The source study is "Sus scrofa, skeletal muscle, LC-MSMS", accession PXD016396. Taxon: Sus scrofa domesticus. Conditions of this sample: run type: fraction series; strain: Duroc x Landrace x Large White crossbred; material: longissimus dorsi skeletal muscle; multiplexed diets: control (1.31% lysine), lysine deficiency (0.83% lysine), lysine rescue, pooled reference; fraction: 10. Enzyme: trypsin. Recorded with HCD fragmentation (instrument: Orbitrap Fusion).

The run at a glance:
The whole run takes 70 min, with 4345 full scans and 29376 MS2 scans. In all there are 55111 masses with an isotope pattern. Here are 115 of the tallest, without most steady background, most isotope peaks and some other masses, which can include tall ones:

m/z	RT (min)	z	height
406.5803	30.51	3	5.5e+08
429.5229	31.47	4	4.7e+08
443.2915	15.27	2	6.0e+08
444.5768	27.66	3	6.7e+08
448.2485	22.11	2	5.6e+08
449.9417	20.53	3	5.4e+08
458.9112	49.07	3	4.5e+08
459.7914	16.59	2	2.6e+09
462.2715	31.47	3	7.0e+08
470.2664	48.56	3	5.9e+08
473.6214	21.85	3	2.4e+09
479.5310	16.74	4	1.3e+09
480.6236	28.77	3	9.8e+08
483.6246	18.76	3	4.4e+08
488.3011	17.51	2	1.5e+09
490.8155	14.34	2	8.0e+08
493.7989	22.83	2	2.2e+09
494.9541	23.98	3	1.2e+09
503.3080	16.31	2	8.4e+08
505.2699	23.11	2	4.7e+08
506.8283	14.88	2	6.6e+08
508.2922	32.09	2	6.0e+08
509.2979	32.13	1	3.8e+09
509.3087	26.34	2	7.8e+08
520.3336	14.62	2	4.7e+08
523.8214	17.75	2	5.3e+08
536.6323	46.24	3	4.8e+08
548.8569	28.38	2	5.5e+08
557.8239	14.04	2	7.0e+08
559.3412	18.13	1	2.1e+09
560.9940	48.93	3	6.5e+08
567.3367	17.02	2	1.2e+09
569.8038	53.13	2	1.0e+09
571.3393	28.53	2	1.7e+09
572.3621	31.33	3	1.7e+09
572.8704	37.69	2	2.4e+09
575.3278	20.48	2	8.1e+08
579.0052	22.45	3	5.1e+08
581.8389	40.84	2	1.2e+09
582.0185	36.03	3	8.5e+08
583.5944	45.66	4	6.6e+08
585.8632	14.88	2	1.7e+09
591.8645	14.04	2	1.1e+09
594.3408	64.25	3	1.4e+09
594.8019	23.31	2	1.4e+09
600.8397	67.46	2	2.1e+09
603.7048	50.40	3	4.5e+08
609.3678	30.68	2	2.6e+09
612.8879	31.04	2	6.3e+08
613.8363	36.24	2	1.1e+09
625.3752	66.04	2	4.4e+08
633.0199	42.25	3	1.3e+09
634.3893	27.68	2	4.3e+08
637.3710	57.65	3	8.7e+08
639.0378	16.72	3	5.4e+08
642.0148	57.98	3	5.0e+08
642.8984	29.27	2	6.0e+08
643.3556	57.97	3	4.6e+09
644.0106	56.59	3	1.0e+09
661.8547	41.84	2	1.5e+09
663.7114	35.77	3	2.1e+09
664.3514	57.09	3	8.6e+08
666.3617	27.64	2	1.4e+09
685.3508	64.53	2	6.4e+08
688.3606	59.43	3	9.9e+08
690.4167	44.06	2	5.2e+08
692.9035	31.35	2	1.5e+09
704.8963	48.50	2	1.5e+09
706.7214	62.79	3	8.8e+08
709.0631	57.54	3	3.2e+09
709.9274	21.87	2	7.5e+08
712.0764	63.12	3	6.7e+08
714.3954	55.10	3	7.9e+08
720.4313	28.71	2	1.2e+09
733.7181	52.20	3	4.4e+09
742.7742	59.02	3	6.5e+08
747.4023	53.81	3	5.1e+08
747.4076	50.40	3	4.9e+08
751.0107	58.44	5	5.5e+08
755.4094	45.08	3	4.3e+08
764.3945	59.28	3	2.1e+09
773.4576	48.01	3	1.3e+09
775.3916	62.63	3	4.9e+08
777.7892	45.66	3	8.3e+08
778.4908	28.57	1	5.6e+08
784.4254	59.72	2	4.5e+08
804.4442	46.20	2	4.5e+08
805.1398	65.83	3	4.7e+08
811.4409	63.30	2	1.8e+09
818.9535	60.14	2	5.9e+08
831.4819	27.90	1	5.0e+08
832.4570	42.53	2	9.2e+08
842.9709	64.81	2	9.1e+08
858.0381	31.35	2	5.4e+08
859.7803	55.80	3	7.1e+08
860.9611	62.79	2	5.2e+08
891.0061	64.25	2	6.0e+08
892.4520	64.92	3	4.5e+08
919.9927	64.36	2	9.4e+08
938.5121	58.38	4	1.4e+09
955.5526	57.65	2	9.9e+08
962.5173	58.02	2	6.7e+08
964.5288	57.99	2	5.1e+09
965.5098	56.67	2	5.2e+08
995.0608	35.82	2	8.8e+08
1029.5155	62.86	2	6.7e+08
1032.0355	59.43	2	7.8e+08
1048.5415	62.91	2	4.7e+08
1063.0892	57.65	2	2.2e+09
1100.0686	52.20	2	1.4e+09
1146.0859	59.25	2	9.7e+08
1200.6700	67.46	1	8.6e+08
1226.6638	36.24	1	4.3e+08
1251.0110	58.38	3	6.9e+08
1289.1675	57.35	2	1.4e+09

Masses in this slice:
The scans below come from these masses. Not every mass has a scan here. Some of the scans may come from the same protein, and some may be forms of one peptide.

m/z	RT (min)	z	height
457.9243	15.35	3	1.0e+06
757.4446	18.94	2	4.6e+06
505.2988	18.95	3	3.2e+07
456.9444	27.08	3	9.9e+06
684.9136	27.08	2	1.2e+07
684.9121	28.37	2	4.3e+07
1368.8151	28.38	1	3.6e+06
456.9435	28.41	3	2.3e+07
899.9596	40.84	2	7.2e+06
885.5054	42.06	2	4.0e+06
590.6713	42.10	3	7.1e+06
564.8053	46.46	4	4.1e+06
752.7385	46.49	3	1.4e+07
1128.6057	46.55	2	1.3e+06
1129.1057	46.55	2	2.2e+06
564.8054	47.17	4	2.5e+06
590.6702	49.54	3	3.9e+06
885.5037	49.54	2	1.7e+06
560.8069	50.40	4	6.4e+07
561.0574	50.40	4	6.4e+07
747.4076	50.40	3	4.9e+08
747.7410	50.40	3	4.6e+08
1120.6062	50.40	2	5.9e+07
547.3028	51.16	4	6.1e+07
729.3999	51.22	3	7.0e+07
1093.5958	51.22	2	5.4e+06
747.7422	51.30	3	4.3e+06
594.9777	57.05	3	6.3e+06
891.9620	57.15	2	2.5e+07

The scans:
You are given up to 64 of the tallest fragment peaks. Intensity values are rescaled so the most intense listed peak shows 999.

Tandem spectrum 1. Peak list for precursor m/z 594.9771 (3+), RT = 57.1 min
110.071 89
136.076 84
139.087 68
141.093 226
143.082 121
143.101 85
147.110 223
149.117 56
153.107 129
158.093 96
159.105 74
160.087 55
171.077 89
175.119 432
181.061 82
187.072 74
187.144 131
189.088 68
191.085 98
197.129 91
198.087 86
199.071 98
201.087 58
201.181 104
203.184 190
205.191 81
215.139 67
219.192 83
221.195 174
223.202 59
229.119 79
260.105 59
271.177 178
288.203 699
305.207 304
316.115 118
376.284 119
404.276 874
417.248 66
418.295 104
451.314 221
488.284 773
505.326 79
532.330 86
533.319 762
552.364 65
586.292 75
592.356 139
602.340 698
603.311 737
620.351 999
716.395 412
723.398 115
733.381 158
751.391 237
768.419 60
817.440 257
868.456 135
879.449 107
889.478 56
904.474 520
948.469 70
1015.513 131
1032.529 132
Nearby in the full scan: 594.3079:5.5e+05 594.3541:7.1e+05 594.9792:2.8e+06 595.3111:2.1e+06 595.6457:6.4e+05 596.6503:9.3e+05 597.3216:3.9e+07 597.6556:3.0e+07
Top hit: [iTRAQ8plex]-VESMQSTLDAEIR
Estimated confidence: high
Ions assigned: 158.093 y1-NH3, 171.077 int(ST-H2O), 175.119 y1, 187.072 int(DA), 187.144 int(TL-CO), 189.088 int(ST), 197.129 int(TL-H2O), 201.087 int(AE), 215.139 int(TL), 229.119 int(LD), 260.105 int(MQ), 271.177 y2-NH3, 288.203 y2, 316.115 int(DAE), 376.284 a1, 404.276 b1, 417.248 y3, 488.284 y4, 505.326 a2, 533.319 b2, 586.292 y5-NH3, 592.356 a3, 602.340 b3-H2O, 603.311 y5, 620.351 b3, 716.395 y6, 723.398 a4, 733.381 b4-H2O, 751.391 b4, 817.440 y7, 879.449 b5, 904.474 y8, 948.469 b6-H2O, 1015.513 y9-NH3, 1032.529 y9

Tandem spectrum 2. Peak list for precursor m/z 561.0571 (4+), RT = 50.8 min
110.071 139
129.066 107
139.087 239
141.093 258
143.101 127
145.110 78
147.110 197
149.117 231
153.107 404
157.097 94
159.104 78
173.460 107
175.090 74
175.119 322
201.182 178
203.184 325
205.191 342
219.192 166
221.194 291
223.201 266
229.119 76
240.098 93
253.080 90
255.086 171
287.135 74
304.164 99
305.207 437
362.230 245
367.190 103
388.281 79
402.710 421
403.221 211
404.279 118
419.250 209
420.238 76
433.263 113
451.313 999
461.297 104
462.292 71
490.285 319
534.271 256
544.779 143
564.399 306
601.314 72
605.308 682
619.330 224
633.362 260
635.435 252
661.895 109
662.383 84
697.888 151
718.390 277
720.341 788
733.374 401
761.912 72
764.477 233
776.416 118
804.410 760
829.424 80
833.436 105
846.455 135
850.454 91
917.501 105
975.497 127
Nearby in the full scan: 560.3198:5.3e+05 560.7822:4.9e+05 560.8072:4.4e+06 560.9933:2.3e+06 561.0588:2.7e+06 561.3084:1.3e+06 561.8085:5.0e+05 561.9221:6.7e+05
Top hit: [iTRAQ8plex]-GQDDLK[iTRAQ8plex]EQLAMVER with an M+1 precursor
Estimated confidence: high
Ions assigned: 175.119 y1, 287.135 y2-NH3, 304.164 y2, 362.230 b1, 462.292 a2, 490.285 b2, 534.271 y4, 605.308 b3, 633.362 b6++, 697.888 b7++, 718.390 y6, 720.341 b4, 761.912 b8++, 829.424 y7-NH3, 833.436 b5, 846.455 y7, 975.497 y8

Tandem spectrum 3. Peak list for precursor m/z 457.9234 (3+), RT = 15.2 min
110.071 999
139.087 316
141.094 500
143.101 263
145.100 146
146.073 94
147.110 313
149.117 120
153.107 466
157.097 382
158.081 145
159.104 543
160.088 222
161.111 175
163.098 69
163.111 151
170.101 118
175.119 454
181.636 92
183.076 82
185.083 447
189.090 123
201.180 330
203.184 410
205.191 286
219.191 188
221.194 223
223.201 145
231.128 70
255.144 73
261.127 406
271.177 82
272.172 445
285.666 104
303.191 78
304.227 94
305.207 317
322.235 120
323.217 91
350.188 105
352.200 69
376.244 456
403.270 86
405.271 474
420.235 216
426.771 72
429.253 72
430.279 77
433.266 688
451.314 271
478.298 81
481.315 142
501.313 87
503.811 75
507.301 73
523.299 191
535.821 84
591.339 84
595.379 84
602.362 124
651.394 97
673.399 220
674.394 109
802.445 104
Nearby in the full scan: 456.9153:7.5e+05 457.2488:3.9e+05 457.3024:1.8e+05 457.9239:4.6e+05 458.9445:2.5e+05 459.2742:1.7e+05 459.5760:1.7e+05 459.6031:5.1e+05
Top hit: [iTRAQ8plex]-QHEATAAALR
Estimated confidence: high
Ions assigned: 110.071 imm. H, 175.119 y1, 271.177 y2-NH3, 285.666 b2++, 350.188 b3++, 405.271 a1, 430.279 y4, 433.266 b1, 501.313 y5, 602.362 y6, 673.399 y7, 802.445 y8

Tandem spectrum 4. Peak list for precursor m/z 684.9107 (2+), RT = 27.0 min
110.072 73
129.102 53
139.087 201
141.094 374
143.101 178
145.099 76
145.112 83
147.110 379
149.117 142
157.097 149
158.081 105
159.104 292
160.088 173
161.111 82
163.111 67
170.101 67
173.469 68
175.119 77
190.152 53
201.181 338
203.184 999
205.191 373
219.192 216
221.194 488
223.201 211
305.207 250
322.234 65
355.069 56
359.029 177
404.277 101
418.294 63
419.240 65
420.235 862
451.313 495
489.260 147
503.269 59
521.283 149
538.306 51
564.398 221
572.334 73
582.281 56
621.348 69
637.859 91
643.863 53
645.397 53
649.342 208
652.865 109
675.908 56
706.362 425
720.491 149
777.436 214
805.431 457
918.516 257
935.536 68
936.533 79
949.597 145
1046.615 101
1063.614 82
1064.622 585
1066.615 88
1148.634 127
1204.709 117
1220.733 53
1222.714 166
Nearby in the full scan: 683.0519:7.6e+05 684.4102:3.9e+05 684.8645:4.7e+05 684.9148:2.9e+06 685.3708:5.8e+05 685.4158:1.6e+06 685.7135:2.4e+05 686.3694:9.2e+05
Top hit: [iTRAQ8plex]-N[Deamidated]TQGVLK[iTRAQ8plex]
Estimated confidence: high
Ions assigned: 420.235 b1, 451.313 y1, 503.269 b2-H2O, 521.283 b2, 564.398 y2, 621.348 a3, 649.342 b3, 675.908 precursor-H2O++, 706.362 b4, 720.491 y4, 777.436 a5, 805.431 b5, 918.516 b6, 949.597 y6

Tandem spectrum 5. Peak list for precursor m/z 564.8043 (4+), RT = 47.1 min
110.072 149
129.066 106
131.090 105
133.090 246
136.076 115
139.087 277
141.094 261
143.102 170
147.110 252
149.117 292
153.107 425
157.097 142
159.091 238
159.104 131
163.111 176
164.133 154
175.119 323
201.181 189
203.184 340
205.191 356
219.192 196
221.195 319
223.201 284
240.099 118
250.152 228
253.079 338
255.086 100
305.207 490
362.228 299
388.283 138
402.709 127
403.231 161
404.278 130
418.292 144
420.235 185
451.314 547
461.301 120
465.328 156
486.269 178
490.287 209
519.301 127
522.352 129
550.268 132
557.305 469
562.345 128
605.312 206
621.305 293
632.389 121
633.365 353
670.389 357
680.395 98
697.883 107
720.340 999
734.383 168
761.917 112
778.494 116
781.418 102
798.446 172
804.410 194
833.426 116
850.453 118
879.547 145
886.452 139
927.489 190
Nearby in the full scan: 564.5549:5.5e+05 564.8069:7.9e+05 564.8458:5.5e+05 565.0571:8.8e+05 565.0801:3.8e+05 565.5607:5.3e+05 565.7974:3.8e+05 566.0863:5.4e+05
Top hit: [iTRAQ8plex]-GQDDLK[iTRAQ8plex]EQLAM[Oxidation]VER
Estimated confidence: high
Ions assigned: 175.119 y1, 362.228 b1, 403.231 y3, 490.287 b2, 550.268 y4, 557.305 y5-CH4SO, 605.312 b3, 621.305 y5, 633.365 b6++, 670.389 y6-CH4SO, 697.883 b7++, 720.340 b4, 734.383 y6, 761.917 b8++, 798.446 y7-CH4SO, 833.426 b5, 927.489 b11++

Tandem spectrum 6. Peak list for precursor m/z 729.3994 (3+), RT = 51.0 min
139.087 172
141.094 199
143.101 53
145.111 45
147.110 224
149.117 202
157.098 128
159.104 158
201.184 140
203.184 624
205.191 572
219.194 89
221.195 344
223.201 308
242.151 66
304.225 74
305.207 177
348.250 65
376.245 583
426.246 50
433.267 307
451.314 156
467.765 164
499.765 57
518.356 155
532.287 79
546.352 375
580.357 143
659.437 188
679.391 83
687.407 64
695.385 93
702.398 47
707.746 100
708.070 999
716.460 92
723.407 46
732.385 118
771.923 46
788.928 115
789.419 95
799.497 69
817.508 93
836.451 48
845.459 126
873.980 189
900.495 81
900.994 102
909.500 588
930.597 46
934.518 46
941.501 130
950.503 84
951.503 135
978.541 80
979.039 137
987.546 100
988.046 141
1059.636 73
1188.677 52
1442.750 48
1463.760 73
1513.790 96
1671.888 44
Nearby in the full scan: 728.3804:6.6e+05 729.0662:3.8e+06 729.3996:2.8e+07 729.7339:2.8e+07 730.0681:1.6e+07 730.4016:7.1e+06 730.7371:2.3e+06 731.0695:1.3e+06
Top hit: [iTRAQ8plex]-AGLLGTLEEM[Oxidation]RDEK[iTRAQ8plex]
Estimated confidence: high
Ions assigned: 348.250 a1, 376.245 b1, 426.246 y4++, 433.267 b2, 451.314 y1, 467.765 y5-CH4SO++, 499.765 y5++, 518.356 a3, 546.352 b3, 580.357 y2, 659.437 b4, 695.385 y3, 708.070 precursor-CH4SO+++, 716.460 b5, 723.407 precursor-H2O+++, 799.497 b6-H2O, 817.508 b6, 930.597 b7, 934.518 y5-CH4SO, 1059.636 b8, 1188.677 b9, 1463.760 y10-CH4SO, 1671.888 b13-CH4SO

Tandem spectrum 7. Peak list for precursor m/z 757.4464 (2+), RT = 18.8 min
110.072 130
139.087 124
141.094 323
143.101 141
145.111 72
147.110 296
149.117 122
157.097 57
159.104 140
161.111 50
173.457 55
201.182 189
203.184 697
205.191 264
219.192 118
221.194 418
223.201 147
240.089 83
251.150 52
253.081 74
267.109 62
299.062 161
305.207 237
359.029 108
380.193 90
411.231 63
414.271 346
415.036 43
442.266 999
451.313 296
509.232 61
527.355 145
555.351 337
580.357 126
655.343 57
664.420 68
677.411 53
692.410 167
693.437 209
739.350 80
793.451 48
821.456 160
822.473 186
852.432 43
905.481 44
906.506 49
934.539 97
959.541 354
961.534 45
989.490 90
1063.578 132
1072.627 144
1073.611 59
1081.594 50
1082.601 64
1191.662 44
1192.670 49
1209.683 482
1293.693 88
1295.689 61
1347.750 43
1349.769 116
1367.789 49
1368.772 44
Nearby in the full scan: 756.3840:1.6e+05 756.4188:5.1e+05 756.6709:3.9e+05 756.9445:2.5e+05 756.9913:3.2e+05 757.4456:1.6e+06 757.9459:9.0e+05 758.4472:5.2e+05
Top hit: [iTRAQ8plex]-HIHELEK[iTRAQ8plex]
Estimated confidence: high
Ions assigned: 110.072 imm. H, 251.150 int(IH), 267.109 int(HE), 380.193 int(IHE), 411.231 b4++, 414.271 a1, 442.266 b1, 451.313 y1, 509.232 int(HELE), 527.355 a2, 555.351 b2, 580.357 y2, 664.420 a3, 692.410 b3, 693.437 y3, 821.456 b4, 822.473 y4, 934.539 b5, 959.541 y5, 1063.578 b6, 1072.627 y6

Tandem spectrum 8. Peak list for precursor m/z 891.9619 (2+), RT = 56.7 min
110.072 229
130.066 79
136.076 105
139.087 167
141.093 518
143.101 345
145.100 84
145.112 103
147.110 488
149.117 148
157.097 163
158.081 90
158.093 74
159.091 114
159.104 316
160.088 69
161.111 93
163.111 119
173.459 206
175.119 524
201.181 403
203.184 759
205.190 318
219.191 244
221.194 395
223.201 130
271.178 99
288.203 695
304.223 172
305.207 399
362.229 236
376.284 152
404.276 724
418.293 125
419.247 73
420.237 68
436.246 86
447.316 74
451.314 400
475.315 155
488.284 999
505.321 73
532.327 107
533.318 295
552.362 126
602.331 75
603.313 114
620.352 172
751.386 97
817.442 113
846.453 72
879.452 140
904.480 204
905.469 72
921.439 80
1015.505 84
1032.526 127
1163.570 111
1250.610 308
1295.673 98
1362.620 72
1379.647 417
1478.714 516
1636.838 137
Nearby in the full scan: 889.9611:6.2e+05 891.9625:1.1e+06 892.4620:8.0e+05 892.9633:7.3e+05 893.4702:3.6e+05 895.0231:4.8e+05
Same neutral mass as scan 1, in a different charge state and at about the same time. Recurring here: scan 1's b5, y1, y2, y4, y5, y7, y8 and y9.
Top hit: [iTRAQ8plex]-VESMQSTLDAEIR
Estimated confidence: high
Ions assigned: 158.093 y1-NH3, 175.119 y1, 271.178 y2-NH3, 288.203 y2, 376.284 a1, 404.276 b1, 488.284 y4, 505.321 a2, 533.318 b2, 603.313 y5, 620.352 b3, 751.386 b4, 817.442 y7, 879.452 b5, 904.480 y8, 1015.505 y9-NH3, 1032.526 y9, 1163.570 y10, 1250.610 y11, 1362.620 y12-NH3, 1379.647 y12, 1478.714 b11-NH3

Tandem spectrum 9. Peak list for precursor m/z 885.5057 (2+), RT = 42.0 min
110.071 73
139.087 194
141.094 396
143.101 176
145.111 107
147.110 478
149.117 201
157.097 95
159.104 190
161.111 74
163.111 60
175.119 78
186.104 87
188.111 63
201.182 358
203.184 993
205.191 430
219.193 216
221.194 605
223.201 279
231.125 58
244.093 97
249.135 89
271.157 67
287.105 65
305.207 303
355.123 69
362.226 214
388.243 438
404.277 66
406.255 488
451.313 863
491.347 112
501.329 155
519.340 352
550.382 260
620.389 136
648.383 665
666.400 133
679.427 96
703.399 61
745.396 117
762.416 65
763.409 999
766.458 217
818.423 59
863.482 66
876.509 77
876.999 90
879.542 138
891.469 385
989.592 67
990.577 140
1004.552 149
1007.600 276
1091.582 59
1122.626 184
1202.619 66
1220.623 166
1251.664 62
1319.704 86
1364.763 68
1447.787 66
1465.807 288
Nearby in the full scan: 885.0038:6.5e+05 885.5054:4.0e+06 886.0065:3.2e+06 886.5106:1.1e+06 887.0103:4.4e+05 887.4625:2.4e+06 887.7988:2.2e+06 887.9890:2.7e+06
Top hit: [iTRAQ8plex]-TLEDQLSEVK[iTRAQ8plex]
Estimated confidence: high
Ions assigned: 244.093 int(DQ), 406.255 b1, 451.313 y1, 491.347 a2, 501.329 b2-H2O, 519.340 b2, 550.382 y2, 620.389 a3, 648.383 b3, 679.427 y3, 745.396 b4-H2O, 763.409 b4, 766.458 y4, 876.999 precursor-NH3++, 879.542 y5, 891.469 b5, 989.592 y6-H2O, 990.577 y6-NH3, 1004.552 b6, 1007.600 y6, 1091.582 b7, 1122.626 y7, 1202.619 b8-H2O, 1220.623 b8, 1251.664 y8, 1319.704 b9, 1364.763 y9

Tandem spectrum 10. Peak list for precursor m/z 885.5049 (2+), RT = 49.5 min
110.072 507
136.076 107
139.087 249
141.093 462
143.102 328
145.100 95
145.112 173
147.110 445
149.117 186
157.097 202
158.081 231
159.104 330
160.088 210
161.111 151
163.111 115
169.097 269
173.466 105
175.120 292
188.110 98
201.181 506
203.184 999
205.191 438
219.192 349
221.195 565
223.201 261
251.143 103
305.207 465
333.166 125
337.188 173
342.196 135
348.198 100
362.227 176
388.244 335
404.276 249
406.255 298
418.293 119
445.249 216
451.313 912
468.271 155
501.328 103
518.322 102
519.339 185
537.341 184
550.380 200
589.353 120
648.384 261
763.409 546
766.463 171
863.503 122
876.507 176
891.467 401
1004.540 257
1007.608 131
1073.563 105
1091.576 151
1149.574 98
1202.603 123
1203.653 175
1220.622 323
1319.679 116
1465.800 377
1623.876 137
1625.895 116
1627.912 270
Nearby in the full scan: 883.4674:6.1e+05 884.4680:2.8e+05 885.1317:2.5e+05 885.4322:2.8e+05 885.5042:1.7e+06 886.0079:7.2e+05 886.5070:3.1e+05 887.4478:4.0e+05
The same precursor as scan 9, but 7 min later. Shared peaks include scan 9's b6, b7, b8, b9, y1, y2, y4 and y6.
Top hit: [iTRAQ8plex]-TLEDQLSEVK[iTRAQ8plex]
Estimated confidence: high
Ions assigned: 305.207 cleaved tag, 406.255 b1, 451.313 y1, 501.328 b2-H2O, 519.339 b2, 550.380 y2, 648.384 b3, 763.409 b4, 766.463 y4, 876.507 precursor-H2O++, 891.467 b5, 1004.540 b6, 1007.608 y6, 1073.563 b7-H2O, 1091.576 b7, 1202.603 b8-H2O, 1220.622 b8, 1319.679 b9

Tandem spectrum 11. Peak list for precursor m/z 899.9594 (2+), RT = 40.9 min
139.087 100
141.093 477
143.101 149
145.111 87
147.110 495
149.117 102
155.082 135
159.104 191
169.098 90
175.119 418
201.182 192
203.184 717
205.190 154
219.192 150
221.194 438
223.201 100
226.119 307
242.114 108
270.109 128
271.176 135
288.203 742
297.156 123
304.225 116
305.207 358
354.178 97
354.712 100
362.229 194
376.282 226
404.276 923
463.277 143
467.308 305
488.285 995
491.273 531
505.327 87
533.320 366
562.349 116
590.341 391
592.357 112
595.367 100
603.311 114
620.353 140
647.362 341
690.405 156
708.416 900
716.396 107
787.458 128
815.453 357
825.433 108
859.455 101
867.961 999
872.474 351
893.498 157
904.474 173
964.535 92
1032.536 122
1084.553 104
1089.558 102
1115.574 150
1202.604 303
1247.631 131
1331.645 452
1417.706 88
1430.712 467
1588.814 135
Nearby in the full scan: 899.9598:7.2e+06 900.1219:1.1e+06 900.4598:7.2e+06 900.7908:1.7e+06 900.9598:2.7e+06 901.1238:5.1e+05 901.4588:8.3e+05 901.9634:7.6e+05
Relative to scan 1, the neutral mass is about 15.99 Da heavier. Shared peaks include that scan's b3, y1, y2, y4, y5, y6, y8 and y9.
Top hit: [iTRAQ8plex]-VESM[Oxidation]QSTLDAEIR
Estimated confidence: high
Ions assigned: 175.119 y1, 271.176 y2-NH3, 288.203 y2, 376.282 a1, 488.285 y4, 505.327 a2, 533.320 b2, 592.357 a3, 603.311 y5, 620.353 b3, 716.396 y6, 867.961 precursor-CH4SO++, 904.474 y8, 1032.536 y9, 1115.574 y10-CH4SO, 1202.604 y11-CH4SO, 1331.645 y12-CH4SO

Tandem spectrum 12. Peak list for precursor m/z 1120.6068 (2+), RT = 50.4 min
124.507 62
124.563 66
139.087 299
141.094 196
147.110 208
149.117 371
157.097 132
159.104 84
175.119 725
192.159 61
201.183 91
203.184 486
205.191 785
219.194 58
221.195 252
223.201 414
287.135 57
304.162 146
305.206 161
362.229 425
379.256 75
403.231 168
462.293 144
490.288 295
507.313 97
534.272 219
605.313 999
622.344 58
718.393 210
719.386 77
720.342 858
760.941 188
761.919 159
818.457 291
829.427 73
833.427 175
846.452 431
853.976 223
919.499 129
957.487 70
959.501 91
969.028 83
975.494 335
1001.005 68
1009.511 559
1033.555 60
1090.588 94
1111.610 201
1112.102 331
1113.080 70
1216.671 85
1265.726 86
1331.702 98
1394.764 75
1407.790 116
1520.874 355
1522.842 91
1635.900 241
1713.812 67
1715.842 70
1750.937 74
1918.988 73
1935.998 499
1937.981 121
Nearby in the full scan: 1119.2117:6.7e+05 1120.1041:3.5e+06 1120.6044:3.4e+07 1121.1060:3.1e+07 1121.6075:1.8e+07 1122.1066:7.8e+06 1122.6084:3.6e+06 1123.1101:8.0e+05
Compared with scan 5, this peptide measures about 15.99 Da lighter. The peaks in common include scan 5's b1, b2, b3, b4, b5, b8++, y1 and y3. Shifted by that mass, divided by the ion's charge: scan 5's b11++ to 919.499, y4 to 534.272, y6 to 718.393.
Top hit: [iTRAQ8plex]-GQDDLK[iTRAQ8plex]EQLAMVER
Estimated confidence: high
Ions assigned: 175.119 y1, 287.135 y2-NH3, 304.162 y2, 362.229 b1, 403.231 y3, 462.293 a2, 490.288 b2, 534.272 y4, 605.313 b3, 718.393 y6, 720.342 b4, 760.941 y10++, 761.919 b8++, 818.457 b9++, 829.427 y7-NH3, 833.427 b5, 846.452 y7, 853.976 b10++, 919.499 b11++, 957.487 y8-H2O, 969.028 b12++, 975.494 y8, 1033.555 b13++, 1111.610 precursor-H2O++, 1112.102 precursor-NH3++, 1265.726 b6, 1394.764 b7, 1407.790 y9, 1520.874 y10, 1522.842 b8, 1635.900 b9, 1750.937 y12

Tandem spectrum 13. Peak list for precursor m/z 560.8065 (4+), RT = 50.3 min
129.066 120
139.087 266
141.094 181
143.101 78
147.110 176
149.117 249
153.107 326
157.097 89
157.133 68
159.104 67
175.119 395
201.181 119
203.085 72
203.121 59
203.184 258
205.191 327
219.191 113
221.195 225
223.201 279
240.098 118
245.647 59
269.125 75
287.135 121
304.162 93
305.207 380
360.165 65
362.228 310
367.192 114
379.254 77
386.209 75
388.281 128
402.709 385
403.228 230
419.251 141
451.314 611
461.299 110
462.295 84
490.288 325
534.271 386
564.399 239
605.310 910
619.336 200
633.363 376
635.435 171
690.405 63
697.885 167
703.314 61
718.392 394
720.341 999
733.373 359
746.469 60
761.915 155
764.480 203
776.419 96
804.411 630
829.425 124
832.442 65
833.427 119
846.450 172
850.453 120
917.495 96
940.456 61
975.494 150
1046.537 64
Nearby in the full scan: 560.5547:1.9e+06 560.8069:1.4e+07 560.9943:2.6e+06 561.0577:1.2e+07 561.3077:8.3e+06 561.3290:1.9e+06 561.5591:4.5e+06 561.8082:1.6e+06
The same neutral mass as scan 12, in a different charge state and at about the same time. Recurring here: that scan's b8++, y1, y2, y3, y4, y6, y7 and y8.
Top hit: [iTRAQ8plex]-GQDDLK[iTRAQ8plex]EQLAMVER
Estimated confidence: high
Ions assigned: 175.119 y1, 203.085 int(AM), 287.135 y2-NH3, 304.162 y2, 362.228 b1, 386.209 y3-NH3, 403.228 y3, 462.295 a2, 490.288 b2, 534.271 y4, 605.310 b3, 633.363 b6++, 690.405 int(K[iTRAQ8plex]EQ), 697.885 b7++, 703.314 b4-NH3, 718.392 y6, 720.341 b4, 761.915 b8++, 829.425 y7-NH3, 833.427 b5, 846.450 y7, 975.494 y8
Apparently also in the isolation window: [iTRAQ8plex]-NAENAIEALK[iTRAQ8plex] [z=3] - 451.314 y1, 564.399 y2, 619.336 b3, 635.435 y3, 733.373 b4, 764.480 y4, 804.411 b5, 917.495 b6, 1046.537 b7

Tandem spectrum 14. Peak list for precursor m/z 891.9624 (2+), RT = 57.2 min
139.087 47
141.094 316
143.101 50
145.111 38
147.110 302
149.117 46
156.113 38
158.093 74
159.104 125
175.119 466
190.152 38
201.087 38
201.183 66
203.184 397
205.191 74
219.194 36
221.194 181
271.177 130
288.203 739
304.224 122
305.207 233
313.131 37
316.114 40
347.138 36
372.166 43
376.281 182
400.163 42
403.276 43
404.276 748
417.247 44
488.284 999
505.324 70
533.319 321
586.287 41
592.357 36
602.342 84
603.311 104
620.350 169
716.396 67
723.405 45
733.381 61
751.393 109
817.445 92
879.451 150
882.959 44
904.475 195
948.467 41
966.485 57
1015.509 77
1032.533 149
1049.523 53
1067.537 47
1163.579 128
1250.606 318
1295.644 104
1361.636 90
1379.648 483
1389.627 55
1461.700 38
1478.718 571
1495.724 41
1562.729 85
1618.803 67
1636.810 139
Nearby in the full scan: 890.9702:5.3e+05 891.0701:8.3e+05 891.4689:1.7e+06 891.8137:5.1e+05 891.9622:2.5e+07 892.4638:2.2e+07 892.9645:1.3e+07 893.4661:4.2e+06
Same neutral mass as scan 1, at another charge and at about the same time. The peaks in common include scan 1's y2, y3, y4, y5, y6, y7, y8 and y9.
Top hit: [iTRAQ8plex]-VESMQSTLDAEIR
Estimated confidence: high
Ions assigned: 158.093 y1-NH3, 175.119 y1, 201.087 int(AE), 271.177 y2-NH3, 288.203 y2, 316.114 int(DAE), 347.138 int(SMQ), 376.281 a1, 404.276 b1, 417.247 y3, 488.284 y4, 505.324 a2, 533.319 b2, 586.287 y5-NH3, 592.357 a3, 602.342 b3-H2O, 603.311 y5, 620.350 b3, 716.396 y6, 723.405 a4, 733.381 b4-H2O, 751.393 b4, 817.445 y7, 879.451 b5, 882.959 precursor-H2O++, 904.475 y8, 948.467 b6-H2O, 966.485 b6, 1015.509 y9-NH3, 1032.533 y9, 1049.523 b7-H2O, 1067.537 b7, 1163.579 y10, 1250.606 y11, 1295.644 b9, 1361.636 y12-H2O, 1379.648 y12, 1478.718 b11-NH3, 1495.724 b11

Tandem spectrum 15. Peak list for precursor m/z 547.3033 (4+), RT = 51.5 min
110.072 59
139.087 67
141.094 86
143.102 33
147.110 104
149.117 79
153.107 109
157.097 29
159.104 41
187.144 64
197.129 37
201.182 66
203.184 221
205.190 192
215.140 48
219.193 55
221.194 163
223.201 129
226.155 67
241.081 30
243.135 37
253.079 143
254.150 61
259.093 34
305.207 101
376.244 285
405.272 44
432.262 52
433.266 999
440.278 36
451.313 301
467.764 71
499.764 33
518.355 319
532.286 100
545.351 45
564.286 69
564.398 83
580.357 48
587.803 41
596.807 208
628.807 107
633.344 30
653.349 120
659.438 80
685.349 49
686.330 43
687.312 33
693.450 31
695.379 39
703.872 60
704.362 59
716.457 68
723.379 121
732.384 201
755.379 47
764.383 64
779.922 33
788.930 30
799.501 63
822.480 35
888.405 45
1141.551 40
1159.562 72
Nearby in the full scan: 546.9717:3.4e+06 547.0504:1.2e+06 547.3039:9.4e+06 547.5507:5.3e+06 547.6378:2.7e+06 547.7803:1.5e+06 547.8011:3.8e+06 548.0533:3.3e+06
Same neutral mass as scan 6, at another charge. Shared peaks include that scan's b1, b2, b4, b5, y1, y2, y3 and y5++.
Top hit: [iTRAQ8plex]-AGLLGTLEEM[Oxidation]RDEK[iTRAQ8plex]
Estimated confidence: high
Ions assigned: 187.144 int(TL-CO), 197.129 int(TL-H2O), 215.140 int(TL), 241.081 int(EE-H2O), 243.135 int(LE), 259.093 int(EE), 376.244 b1, 405.272 a2, 433.266 b2, 451.313 y1, 467.764 y5-CH4SO++, 499.764 y5++, 518.355 a3, 532.286 y6-CH4SO++, 564.286 y6++, 580.357 y2, 596.807 y7-CH4SO++, 628.807 y7++, 653.349 y8-CH4SO++, 659.438 b4, 685.349 y8++, 695.379 y3, 716.457 b5, 732.384 y10-CH4SO++, 755.379 y10-H2O++, 764.383 y10++, 799.501 b6-H2O

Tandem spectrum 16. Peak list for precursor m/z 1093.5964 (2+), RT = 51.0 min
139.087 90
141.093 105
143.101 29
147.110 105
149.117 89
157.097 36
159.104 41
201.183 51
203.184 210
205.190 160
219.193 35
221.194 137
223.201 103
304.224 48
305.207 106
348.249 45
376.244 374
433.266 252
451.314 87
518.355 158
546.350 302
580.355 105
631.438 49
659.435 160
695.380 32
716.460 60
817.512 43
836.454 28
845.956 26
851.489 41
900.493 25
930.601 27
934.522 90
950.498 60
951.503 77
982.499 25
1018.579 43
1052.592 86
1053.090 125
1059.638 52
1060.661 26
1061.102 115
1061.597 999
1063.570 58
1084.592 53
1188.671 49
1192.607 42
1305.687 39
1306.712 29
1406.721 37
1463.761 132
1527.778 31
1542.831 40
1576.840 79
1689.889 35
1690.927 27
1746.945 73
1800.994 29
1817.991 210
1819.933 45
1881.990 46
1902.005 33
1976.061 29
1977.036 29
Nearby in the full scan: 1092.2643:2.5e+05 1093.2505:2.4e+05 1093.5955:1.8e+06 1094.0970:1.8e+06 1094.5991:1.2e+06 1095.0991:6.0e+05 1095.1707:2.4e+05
Same neutral mass as scan 6, at another charge and at about the same time. Shared peaks include scan 6's b5, b6, b7, b8, b9, y1, y2 and y3.
Top hit: [iTRAQ8plex]-AGLLGTLEEM[Oxidation]RDEK[iTRAQ8plex]
Estimated confidence: high
Ions assigned: 348.249 a1, 376.244 b1, 433.266 b2, 451.314 y1, 518.355 a3, 546.350 b3, 580.355 y2, 631.438 a4, 659.435 b4, 695.380 y3, 716.460 b5, 817.512 b6, 851.489 y4, 930.601 b7, 934.522 y5-CH4SO, 1059.638 b8, 1061.597 precursor-CH4SO++, 1084.592 precursor-H2O++, 1188.671 b9, 1192.607 y7-CH4SO, 1305.687 y8-CH4SO, 1463.761 y10-CH4SO, 1527.778 y10, 1542.831 b12-CH4SO, 1576.840 y11-CH4SO, 1746.945 y13-CH4SO

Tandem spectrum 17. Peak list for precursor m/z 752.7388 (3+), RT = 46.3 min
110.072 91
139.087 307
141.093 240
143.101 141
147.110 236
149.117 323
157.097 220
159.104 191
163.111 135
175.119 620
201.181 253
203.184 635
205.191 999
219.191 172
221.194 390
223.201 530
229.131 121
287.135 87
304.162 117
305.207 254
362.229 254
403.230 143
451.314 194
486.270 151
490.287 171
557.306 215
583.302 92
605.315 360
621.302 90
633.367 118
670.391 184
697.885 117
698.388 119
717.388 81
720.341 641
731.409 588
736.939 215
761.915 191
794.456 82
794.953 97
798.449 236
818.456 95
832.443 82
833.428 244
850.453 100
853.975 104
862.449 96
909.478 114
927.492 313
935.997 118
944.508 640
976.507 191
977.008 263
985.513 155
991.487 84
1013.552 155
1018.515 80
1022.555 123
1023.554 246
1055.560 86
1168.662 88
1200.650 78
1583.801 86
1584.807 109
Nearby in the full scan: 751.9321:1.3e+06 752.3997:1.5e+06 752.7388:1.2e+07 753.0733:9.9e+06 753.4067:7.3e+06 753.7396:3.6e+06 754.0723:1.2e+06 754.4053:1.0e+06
Same neutral mass as scan 5, in a different charge state. The peaks in common include that scan's b5, b6++, b7++, b8++, b11++, y1, y3 and y5.
Top hit: [iTRAQ8plex]-GQDDLK[iTRAQ8plex]EQLAM[Oxidation]VER
Estimated confidence: high
Ions assigned: 175.119 y1, 287.135 y2-NH3, 304.162 y2, 362.229 b1, 403.230 y3, 490.287 b2, 605.315 b3, 621.302 y5, 633.367 b6++, 697.885 b7++, 698.388 b7++ isotope, 720.341 b4, 731.409 precursor-CH4SO+++, 761.915 b8++, 818.456 b9++, 833.428 b5, 853.975 b10++, 862.449 y7, 927.492 b11++, 991.487 y8

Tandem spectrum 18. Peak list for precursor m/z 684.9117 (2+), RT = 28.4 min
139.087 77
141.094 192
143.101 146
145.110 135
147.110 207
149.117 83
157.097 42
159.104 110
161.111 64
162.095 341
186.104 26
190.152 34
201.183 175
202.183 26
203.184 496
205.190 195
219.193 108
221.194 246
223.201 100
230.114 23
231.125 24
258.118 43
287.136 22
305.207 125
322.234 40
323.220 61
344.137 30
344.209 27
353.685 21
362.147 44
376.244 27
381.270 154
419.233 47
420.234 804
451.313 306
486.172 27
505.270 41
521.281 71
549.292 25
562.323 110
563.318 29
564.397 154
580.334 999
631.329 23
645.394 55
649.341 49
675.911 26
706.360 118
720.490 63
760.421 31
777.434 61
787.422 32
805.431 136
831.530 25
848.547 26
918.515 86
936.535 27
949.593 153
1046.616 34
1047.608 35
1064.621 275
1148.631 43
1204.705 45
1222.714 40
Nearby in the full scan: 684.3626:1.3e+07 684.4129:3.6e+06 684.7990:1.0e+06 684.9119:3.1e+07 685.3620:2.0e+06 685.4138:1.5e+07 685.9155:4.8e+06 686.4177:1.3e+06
Same precursor as scan 4. Recurring here: that scan's b3, b4, b5, b6, y1, y2, y4 and y6.
Top hit: [iTRAQ8plex]-N[Deamidated]TQGVLK[iTRAQ8plex]
Estimated confidence: high
Ions assigned: 420.234 b1, 451.313 y1, 521.281 b2, 564.397 y2, 631.329 b3-H2O, 649.341 b3, 675.911 precursor-H2O++, 706.360 b4, 720.490 y4, 777.434 a5, 787.422 b5-H2O, 805.431 b5, 831.530 y5-NH3, 848.547 y5, 918.515 b6, 949.593 y6

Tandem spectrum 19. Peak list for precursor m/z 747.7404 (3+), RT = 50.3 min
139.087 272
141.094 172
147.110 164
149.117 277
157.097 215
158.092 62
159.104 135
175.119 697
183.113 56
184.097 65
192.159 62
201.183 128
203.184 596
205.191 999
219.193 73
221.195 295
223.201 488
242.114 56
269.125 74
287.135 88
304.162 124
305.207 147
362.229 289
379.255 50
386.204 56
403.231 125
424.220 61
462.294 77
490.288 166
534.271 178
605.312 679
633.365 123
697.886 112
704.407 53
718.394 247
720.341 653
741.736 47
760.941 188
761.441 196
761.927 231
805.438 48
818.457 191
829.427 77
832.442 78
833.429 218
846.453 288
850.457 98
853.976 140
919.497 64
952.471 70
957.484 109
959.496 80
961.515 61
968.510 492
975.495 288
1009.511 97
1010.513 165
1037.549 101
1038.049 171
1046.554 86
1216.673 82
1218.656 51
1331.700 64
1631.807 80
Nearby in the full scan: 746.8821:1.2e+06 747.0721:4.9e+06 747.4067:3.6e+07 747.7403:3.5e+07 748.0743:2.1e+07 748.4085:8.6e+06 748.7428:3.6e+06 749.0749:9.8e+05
Top hit: [iTRAQ8plex]-GQDDLK[iTRAQ8plex]EQLAMVER with an M+1 precursor
Estimated confidence: high
Ions assigned: 158.092 y1-NH3, 175.119 y1, 287.135 y2-NH3, 304.162 y2, 362.229 b1, 386.204 y3-NH3, 403.231 y3, 462.294 a2, 490.288 b2, 534.271 y4, 605.312 b3, 633.365 b6++, 697.886 b7++, 704.407 y9++, 718.394 y6, 720.341 b4, 741.736 precursor-NH3+++, 760.941 y10++, 761.441 y10++ isotope, 761.927 b8++, 805.438 a5, 818.457 b9++, 829.427 y7-NH3, 833.429 b5, 846.453 y7, 853.976 b10++, 919.497 b11++, 957.484 y8-H2O, 975.495 y8

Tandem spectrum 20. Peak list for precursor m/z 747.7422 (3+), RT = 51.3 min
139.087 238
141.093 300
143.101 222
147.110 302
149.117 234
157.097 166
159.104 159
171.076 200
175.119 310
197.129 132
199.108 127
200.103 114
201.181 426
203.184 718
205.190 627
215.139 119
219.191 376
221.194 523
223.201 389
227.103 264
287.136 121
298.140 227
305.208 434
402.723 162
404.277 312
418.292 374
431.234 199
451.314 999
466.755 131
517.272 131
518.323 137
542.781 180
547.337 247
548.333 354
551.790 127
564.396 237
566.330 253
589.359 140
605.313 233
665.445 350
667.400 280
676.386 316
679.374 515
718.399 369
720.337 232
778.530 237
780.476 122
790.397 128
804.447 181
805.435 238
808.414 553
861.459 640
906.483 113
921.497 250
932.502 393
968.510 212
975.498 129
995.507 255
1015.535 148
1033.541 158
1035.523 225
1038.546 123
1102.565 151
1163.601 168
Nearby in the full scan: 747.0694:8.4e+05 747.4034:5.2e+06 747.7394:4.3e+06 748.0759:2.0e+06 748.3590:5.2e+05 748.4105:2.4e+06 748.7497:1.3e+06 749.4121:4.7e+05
Top hit: [iTRAQ8plex]-GQDDLK[iTRAQ8plex]EQLAMVER with an M+1 precursor
Estimated confidence: very low
Ions assigned: 175.119 y1, 287.136 y2-NH3, 605.313 b3, 718.399 y6, 720.337 b4, 975.498 y8, 1033.541 b13++

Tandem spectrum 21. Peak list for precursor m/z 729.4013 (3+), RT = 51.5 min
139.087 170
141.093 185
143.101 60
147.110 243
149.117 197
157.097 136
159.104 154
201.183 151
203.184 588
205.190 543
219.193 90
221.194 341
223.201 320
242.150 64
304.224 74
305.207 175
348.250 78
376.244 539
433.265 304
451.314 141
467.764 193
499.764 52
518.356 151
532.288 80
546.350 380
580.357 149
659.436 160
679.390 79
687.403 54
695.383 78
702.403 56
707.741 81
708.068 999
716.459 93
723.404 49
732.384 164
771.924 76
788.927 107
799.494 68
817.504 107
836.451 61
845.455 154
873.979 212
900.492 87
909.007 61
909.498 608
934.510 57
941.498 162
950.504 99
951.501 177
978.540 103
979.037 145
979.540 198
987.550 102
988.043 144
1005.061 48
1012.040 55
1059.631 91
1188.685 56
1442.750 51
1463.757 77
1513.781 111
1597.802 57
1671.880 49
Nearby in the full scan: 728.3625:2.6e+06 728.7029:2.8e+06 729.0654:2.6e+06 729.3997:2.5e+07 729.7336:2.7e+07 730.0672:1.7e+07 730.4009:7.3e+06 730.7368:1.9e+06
Same neutral mass as scan 15, at another charge and at about the same time. Shared peaks include scan 15's b1, b2, b4, b5, y1, y2, y3 and y5++.
Top hit: [iTRAQ8plex]-AGLLGTLEEM[Oxidation]RDEK[iTRAQ8plex]
Estimated confidence: high
Ions assigned: 348.250 a1, 376.244 b1, 433.265 b2, 451.314 y1, 467.764 y5-CH4SO++, 499.764 y5++, 518.356 a3, 546.350 b3, 580.357 y2, 659.436 b4, 695.383 y3, 708.068 precursor-CH4SO+++, 716.459 b5, 723.404 precursor-H2O+++, 799.494 b6-H2O, 817.504 b6, 1059.631 b8, 1188.685 b9, 1463.757 y10-CH4SO, 1671.880 b13-CH4SO

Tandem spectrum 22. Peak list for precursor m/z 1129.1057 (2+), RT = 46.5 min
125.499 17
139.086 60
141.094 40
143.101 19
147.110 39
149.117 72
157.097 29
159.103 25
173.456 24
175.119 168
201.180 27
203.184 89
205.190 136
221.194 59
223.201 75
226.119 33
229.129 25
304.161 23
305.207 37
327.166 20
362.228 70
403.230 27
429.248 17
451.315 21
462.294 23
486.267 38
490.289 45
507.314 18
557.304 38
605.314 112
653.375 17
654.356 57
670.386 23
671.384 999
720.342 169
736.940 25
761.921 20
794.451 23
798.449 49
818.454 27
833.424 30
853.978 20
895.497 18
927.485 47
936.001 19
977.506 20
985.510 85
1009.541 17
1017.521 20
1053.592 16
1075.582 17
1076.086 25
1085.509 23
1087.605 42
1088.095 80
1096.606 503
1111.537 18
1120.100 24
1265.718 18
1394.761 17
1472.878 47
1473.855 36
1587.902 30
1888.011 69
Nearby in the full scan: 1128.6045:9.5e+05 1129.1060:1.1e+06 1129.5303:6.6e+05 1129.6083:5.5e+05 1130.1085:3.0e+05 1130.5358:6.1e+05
Top hit: [iTRAQ8plex]-GQDDLK[iTRAQ8plex]EQLAM[Oxidation]VER with an M+1 precursor
Estimated confidence: high
Ions assigned: 175.119 y1, 304.161 y2, 362.228 b1, 403.230 y3, 462.294 a2, 486.267 y4-CH4SO, 490.289 b2, 557.304 y5-CH4SO, 605.314 b3, 670.386 y6-CH4SO, 671.384 y6-CH4SO isotope, 720.342 b4, 761.921 b8++, 818.454 b9++, 833.424 b5, 853.978 b10++, 927.485 b11++, 1096.606 precursor-CH4SO++, 1120.100 precursor-NH3++, 1265.718 b6, 1394.761 b7

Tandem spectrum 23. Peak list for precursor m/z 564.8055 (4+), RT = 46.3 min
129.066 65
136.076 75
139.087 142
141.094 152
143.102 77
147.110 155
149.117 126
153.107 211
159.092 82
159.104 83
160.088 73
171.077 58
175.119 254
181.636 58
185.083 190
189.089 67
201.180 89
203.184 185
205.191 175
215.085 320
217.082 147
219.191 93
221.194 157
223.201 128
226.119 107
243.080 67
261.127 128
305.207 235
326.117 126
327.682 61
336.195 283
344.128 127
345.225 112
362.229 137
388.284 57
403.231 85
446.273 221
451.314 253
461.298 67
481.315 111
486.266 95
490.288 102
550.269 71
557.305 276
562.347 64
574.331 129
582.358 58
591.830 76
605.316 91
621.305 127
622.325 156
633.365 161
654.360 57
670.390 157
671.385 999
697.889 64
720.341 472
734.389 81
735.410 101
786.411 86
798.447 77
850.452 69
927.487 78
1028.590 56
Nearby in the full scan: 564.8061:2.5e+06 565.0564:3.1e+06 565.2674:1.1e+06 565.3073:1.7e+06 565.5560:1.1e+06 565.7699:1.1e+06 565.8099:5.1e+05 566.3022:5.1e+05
The same neutral mass as scan 17, at another charge and at about the same time. Recurring here: scan 17's b3, b4, b6++, b7++, b11++, y1, y3 and y5.
Top hit: [iTRAQ8plex]-GQDDLK[iTRAQ8plex]EQLAM[Oxidation]VER
Estimated confidence: high
Ions assigned: 175.119 y1, 362.229 b1, 403.231 y3, 486.266 y4-CH4SO, 490.288 b2, 550.269 y4, 557.305 y5-CH4SO, 605.316 b3, 621.305 y5, 633.365 b6++, 670.390 y6-CH4SO, 697.889 b7++, 720.341 b4, 734.389 y6, 798.447 y7-CH4SO, 927.487 b11++

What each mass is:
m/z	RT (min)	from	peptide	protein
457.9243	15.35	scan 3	[iTRAQ8plex]-QHEATAAALR	MYH4 (or a close relative)
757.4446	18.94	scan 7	[iTRAQ8plex]-HIHELEK[iTRAQ8plex]	MYH4
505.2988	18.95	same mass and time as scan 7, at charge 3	[iTRAQ8plex]-HIHELEK[iTRAQ8plex]	MYH4
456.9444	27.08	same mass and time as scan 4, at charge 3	[iTRAQ8plex]-N[Deamidated]TQGVLK[iTRAQ8plex]	MYH4
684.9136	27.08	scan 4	[iTRAQ8plex]-N[Deamidated]TQGVLK[iTRAQ8plex]	MYH4
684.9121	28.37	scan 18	[iTRAQ8plex]-N[Deamidated]TQGVLK[iTRAQ8plex]	MYH4
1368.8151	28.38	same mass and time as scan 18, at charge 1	[iTRAQ8plex]-N[Deamidated]TQGVLK[iTRAQ8plex]	MYH4
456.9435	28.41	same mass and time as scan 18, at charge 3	[iTRAQ8plex]-N[Deamidated]TQGVLK[iTRAQ8plex]	MYH4
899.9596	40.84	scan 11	[iTRAQ8plex]-VESM[Oxidation]QSTLDAEIR	MYH4
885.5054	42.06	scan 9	[iTRAQ8plex]-TLEDQLSEVK[iTRAQ8plex]	MYH4
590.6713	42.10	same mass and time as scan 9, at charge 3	[iTRAQ8plex]-TLEDQLSEVK[iTRAQ8plex]	MYH4
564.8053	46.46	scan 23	[iTRAQ8plex]-GQDDLK[iTRAQ8plex]EQLAM[Oxidation]VER	MYH4
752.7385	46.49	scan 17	[iTRAQ8plex]-GQDDLK[iTRAQ8plex]EQLAM[Oxidation]VER	MYH4
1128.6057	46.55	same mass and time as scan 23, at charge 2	[iTRAQ8plex]-GQDDLK[iTRAQ8plex]EQLAM[Oxidation]VER	MYH4
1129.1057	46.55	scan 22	[iTRAQ8plex]-GQDDLK[iTRAQ8plex]EQLAM[Oxidation]VER with an M+1 precursor	MYH4
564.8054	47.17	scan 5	[iTRAQ8plex]-GQDDLK[iTRAQ8plex]EQLAM[Oxidation]VER	MYH4
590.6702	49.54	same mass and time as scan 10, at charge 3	[iTRAQ8plex]-TLEDQLSEVK[iTRAQ8plex]	MYH4
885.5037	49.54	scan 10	[iTRAQ8plex]-TLEDQLSEVK[iTRAQ8plex]	MYH4
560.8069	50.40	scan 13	[iTRAQ8plex]-GQDDLK[iTRAQ8plex]EQLAMVER	MYH4
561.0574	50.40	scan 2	[iTRAQ8plex]-GQDDLK[iTRAQ8plex]EQLAMVER with an M+1 precursor	MYH4
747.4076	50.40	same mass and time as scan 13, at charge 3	[iTRAQ8plex]-GQDDLK[iTRAQ8plex]EQLAMVER	MYH4
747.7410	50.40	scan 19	[iTRAQ8plex]-GQDDLK[iTRAQ8plex]EQLAMVER with an M+1 precursor	MYH4
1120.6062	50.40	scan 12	[iTRAQ8plex]-GQDDLK[iTRAQ8plex]EQLAMVER	MYH4
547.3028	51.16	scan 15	[iTRAQ8plex]-AGLLGTLEEM[Oxidation]RDEK[iTRAQ8plex]	MYH4
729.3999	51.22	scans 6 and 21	[iTRAQ8plex]-AGLLGTLEEM[Oxidation]RDEK[iTRAQ8plex]	MYH4
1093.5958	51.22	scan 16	[iTRAQ8plex]-AGLLGTLEEM[Oxidation]RDEK[iTRAQ8plex]	MYH4
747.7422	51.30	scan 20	[iTRAQ8plex]-GQDDLK[iTRAQ8plex]EQLAMVER with an M+1 precursor (only a guess)	MYH4, if the peptide is right
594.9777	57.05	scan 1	[iTRAQ8plex]-VESMQSTLDAEIR	MYH4
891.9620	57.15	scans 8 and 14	[iTRAQ8plex]-VESMQSTLDAEIR	MYH4

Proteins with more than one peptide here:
- Scans 1, 2, 3, 4, 5, 6, 7, 8, 9, 10, 11, 12, 13, 14, 15, 16, 17, 18, 19, 21, 22 and 23: 7 peptides of Myosin-4 (MYH4, Q9TV62). These scans cover residues 769-782, 1186-1195, 1253-1262, 1524-1530, 1596-1608, 1647-1653 and 1665-1678 of its 1937 residues. 1 of the peptides could also come from a close relative. Scan 20 may belong here too.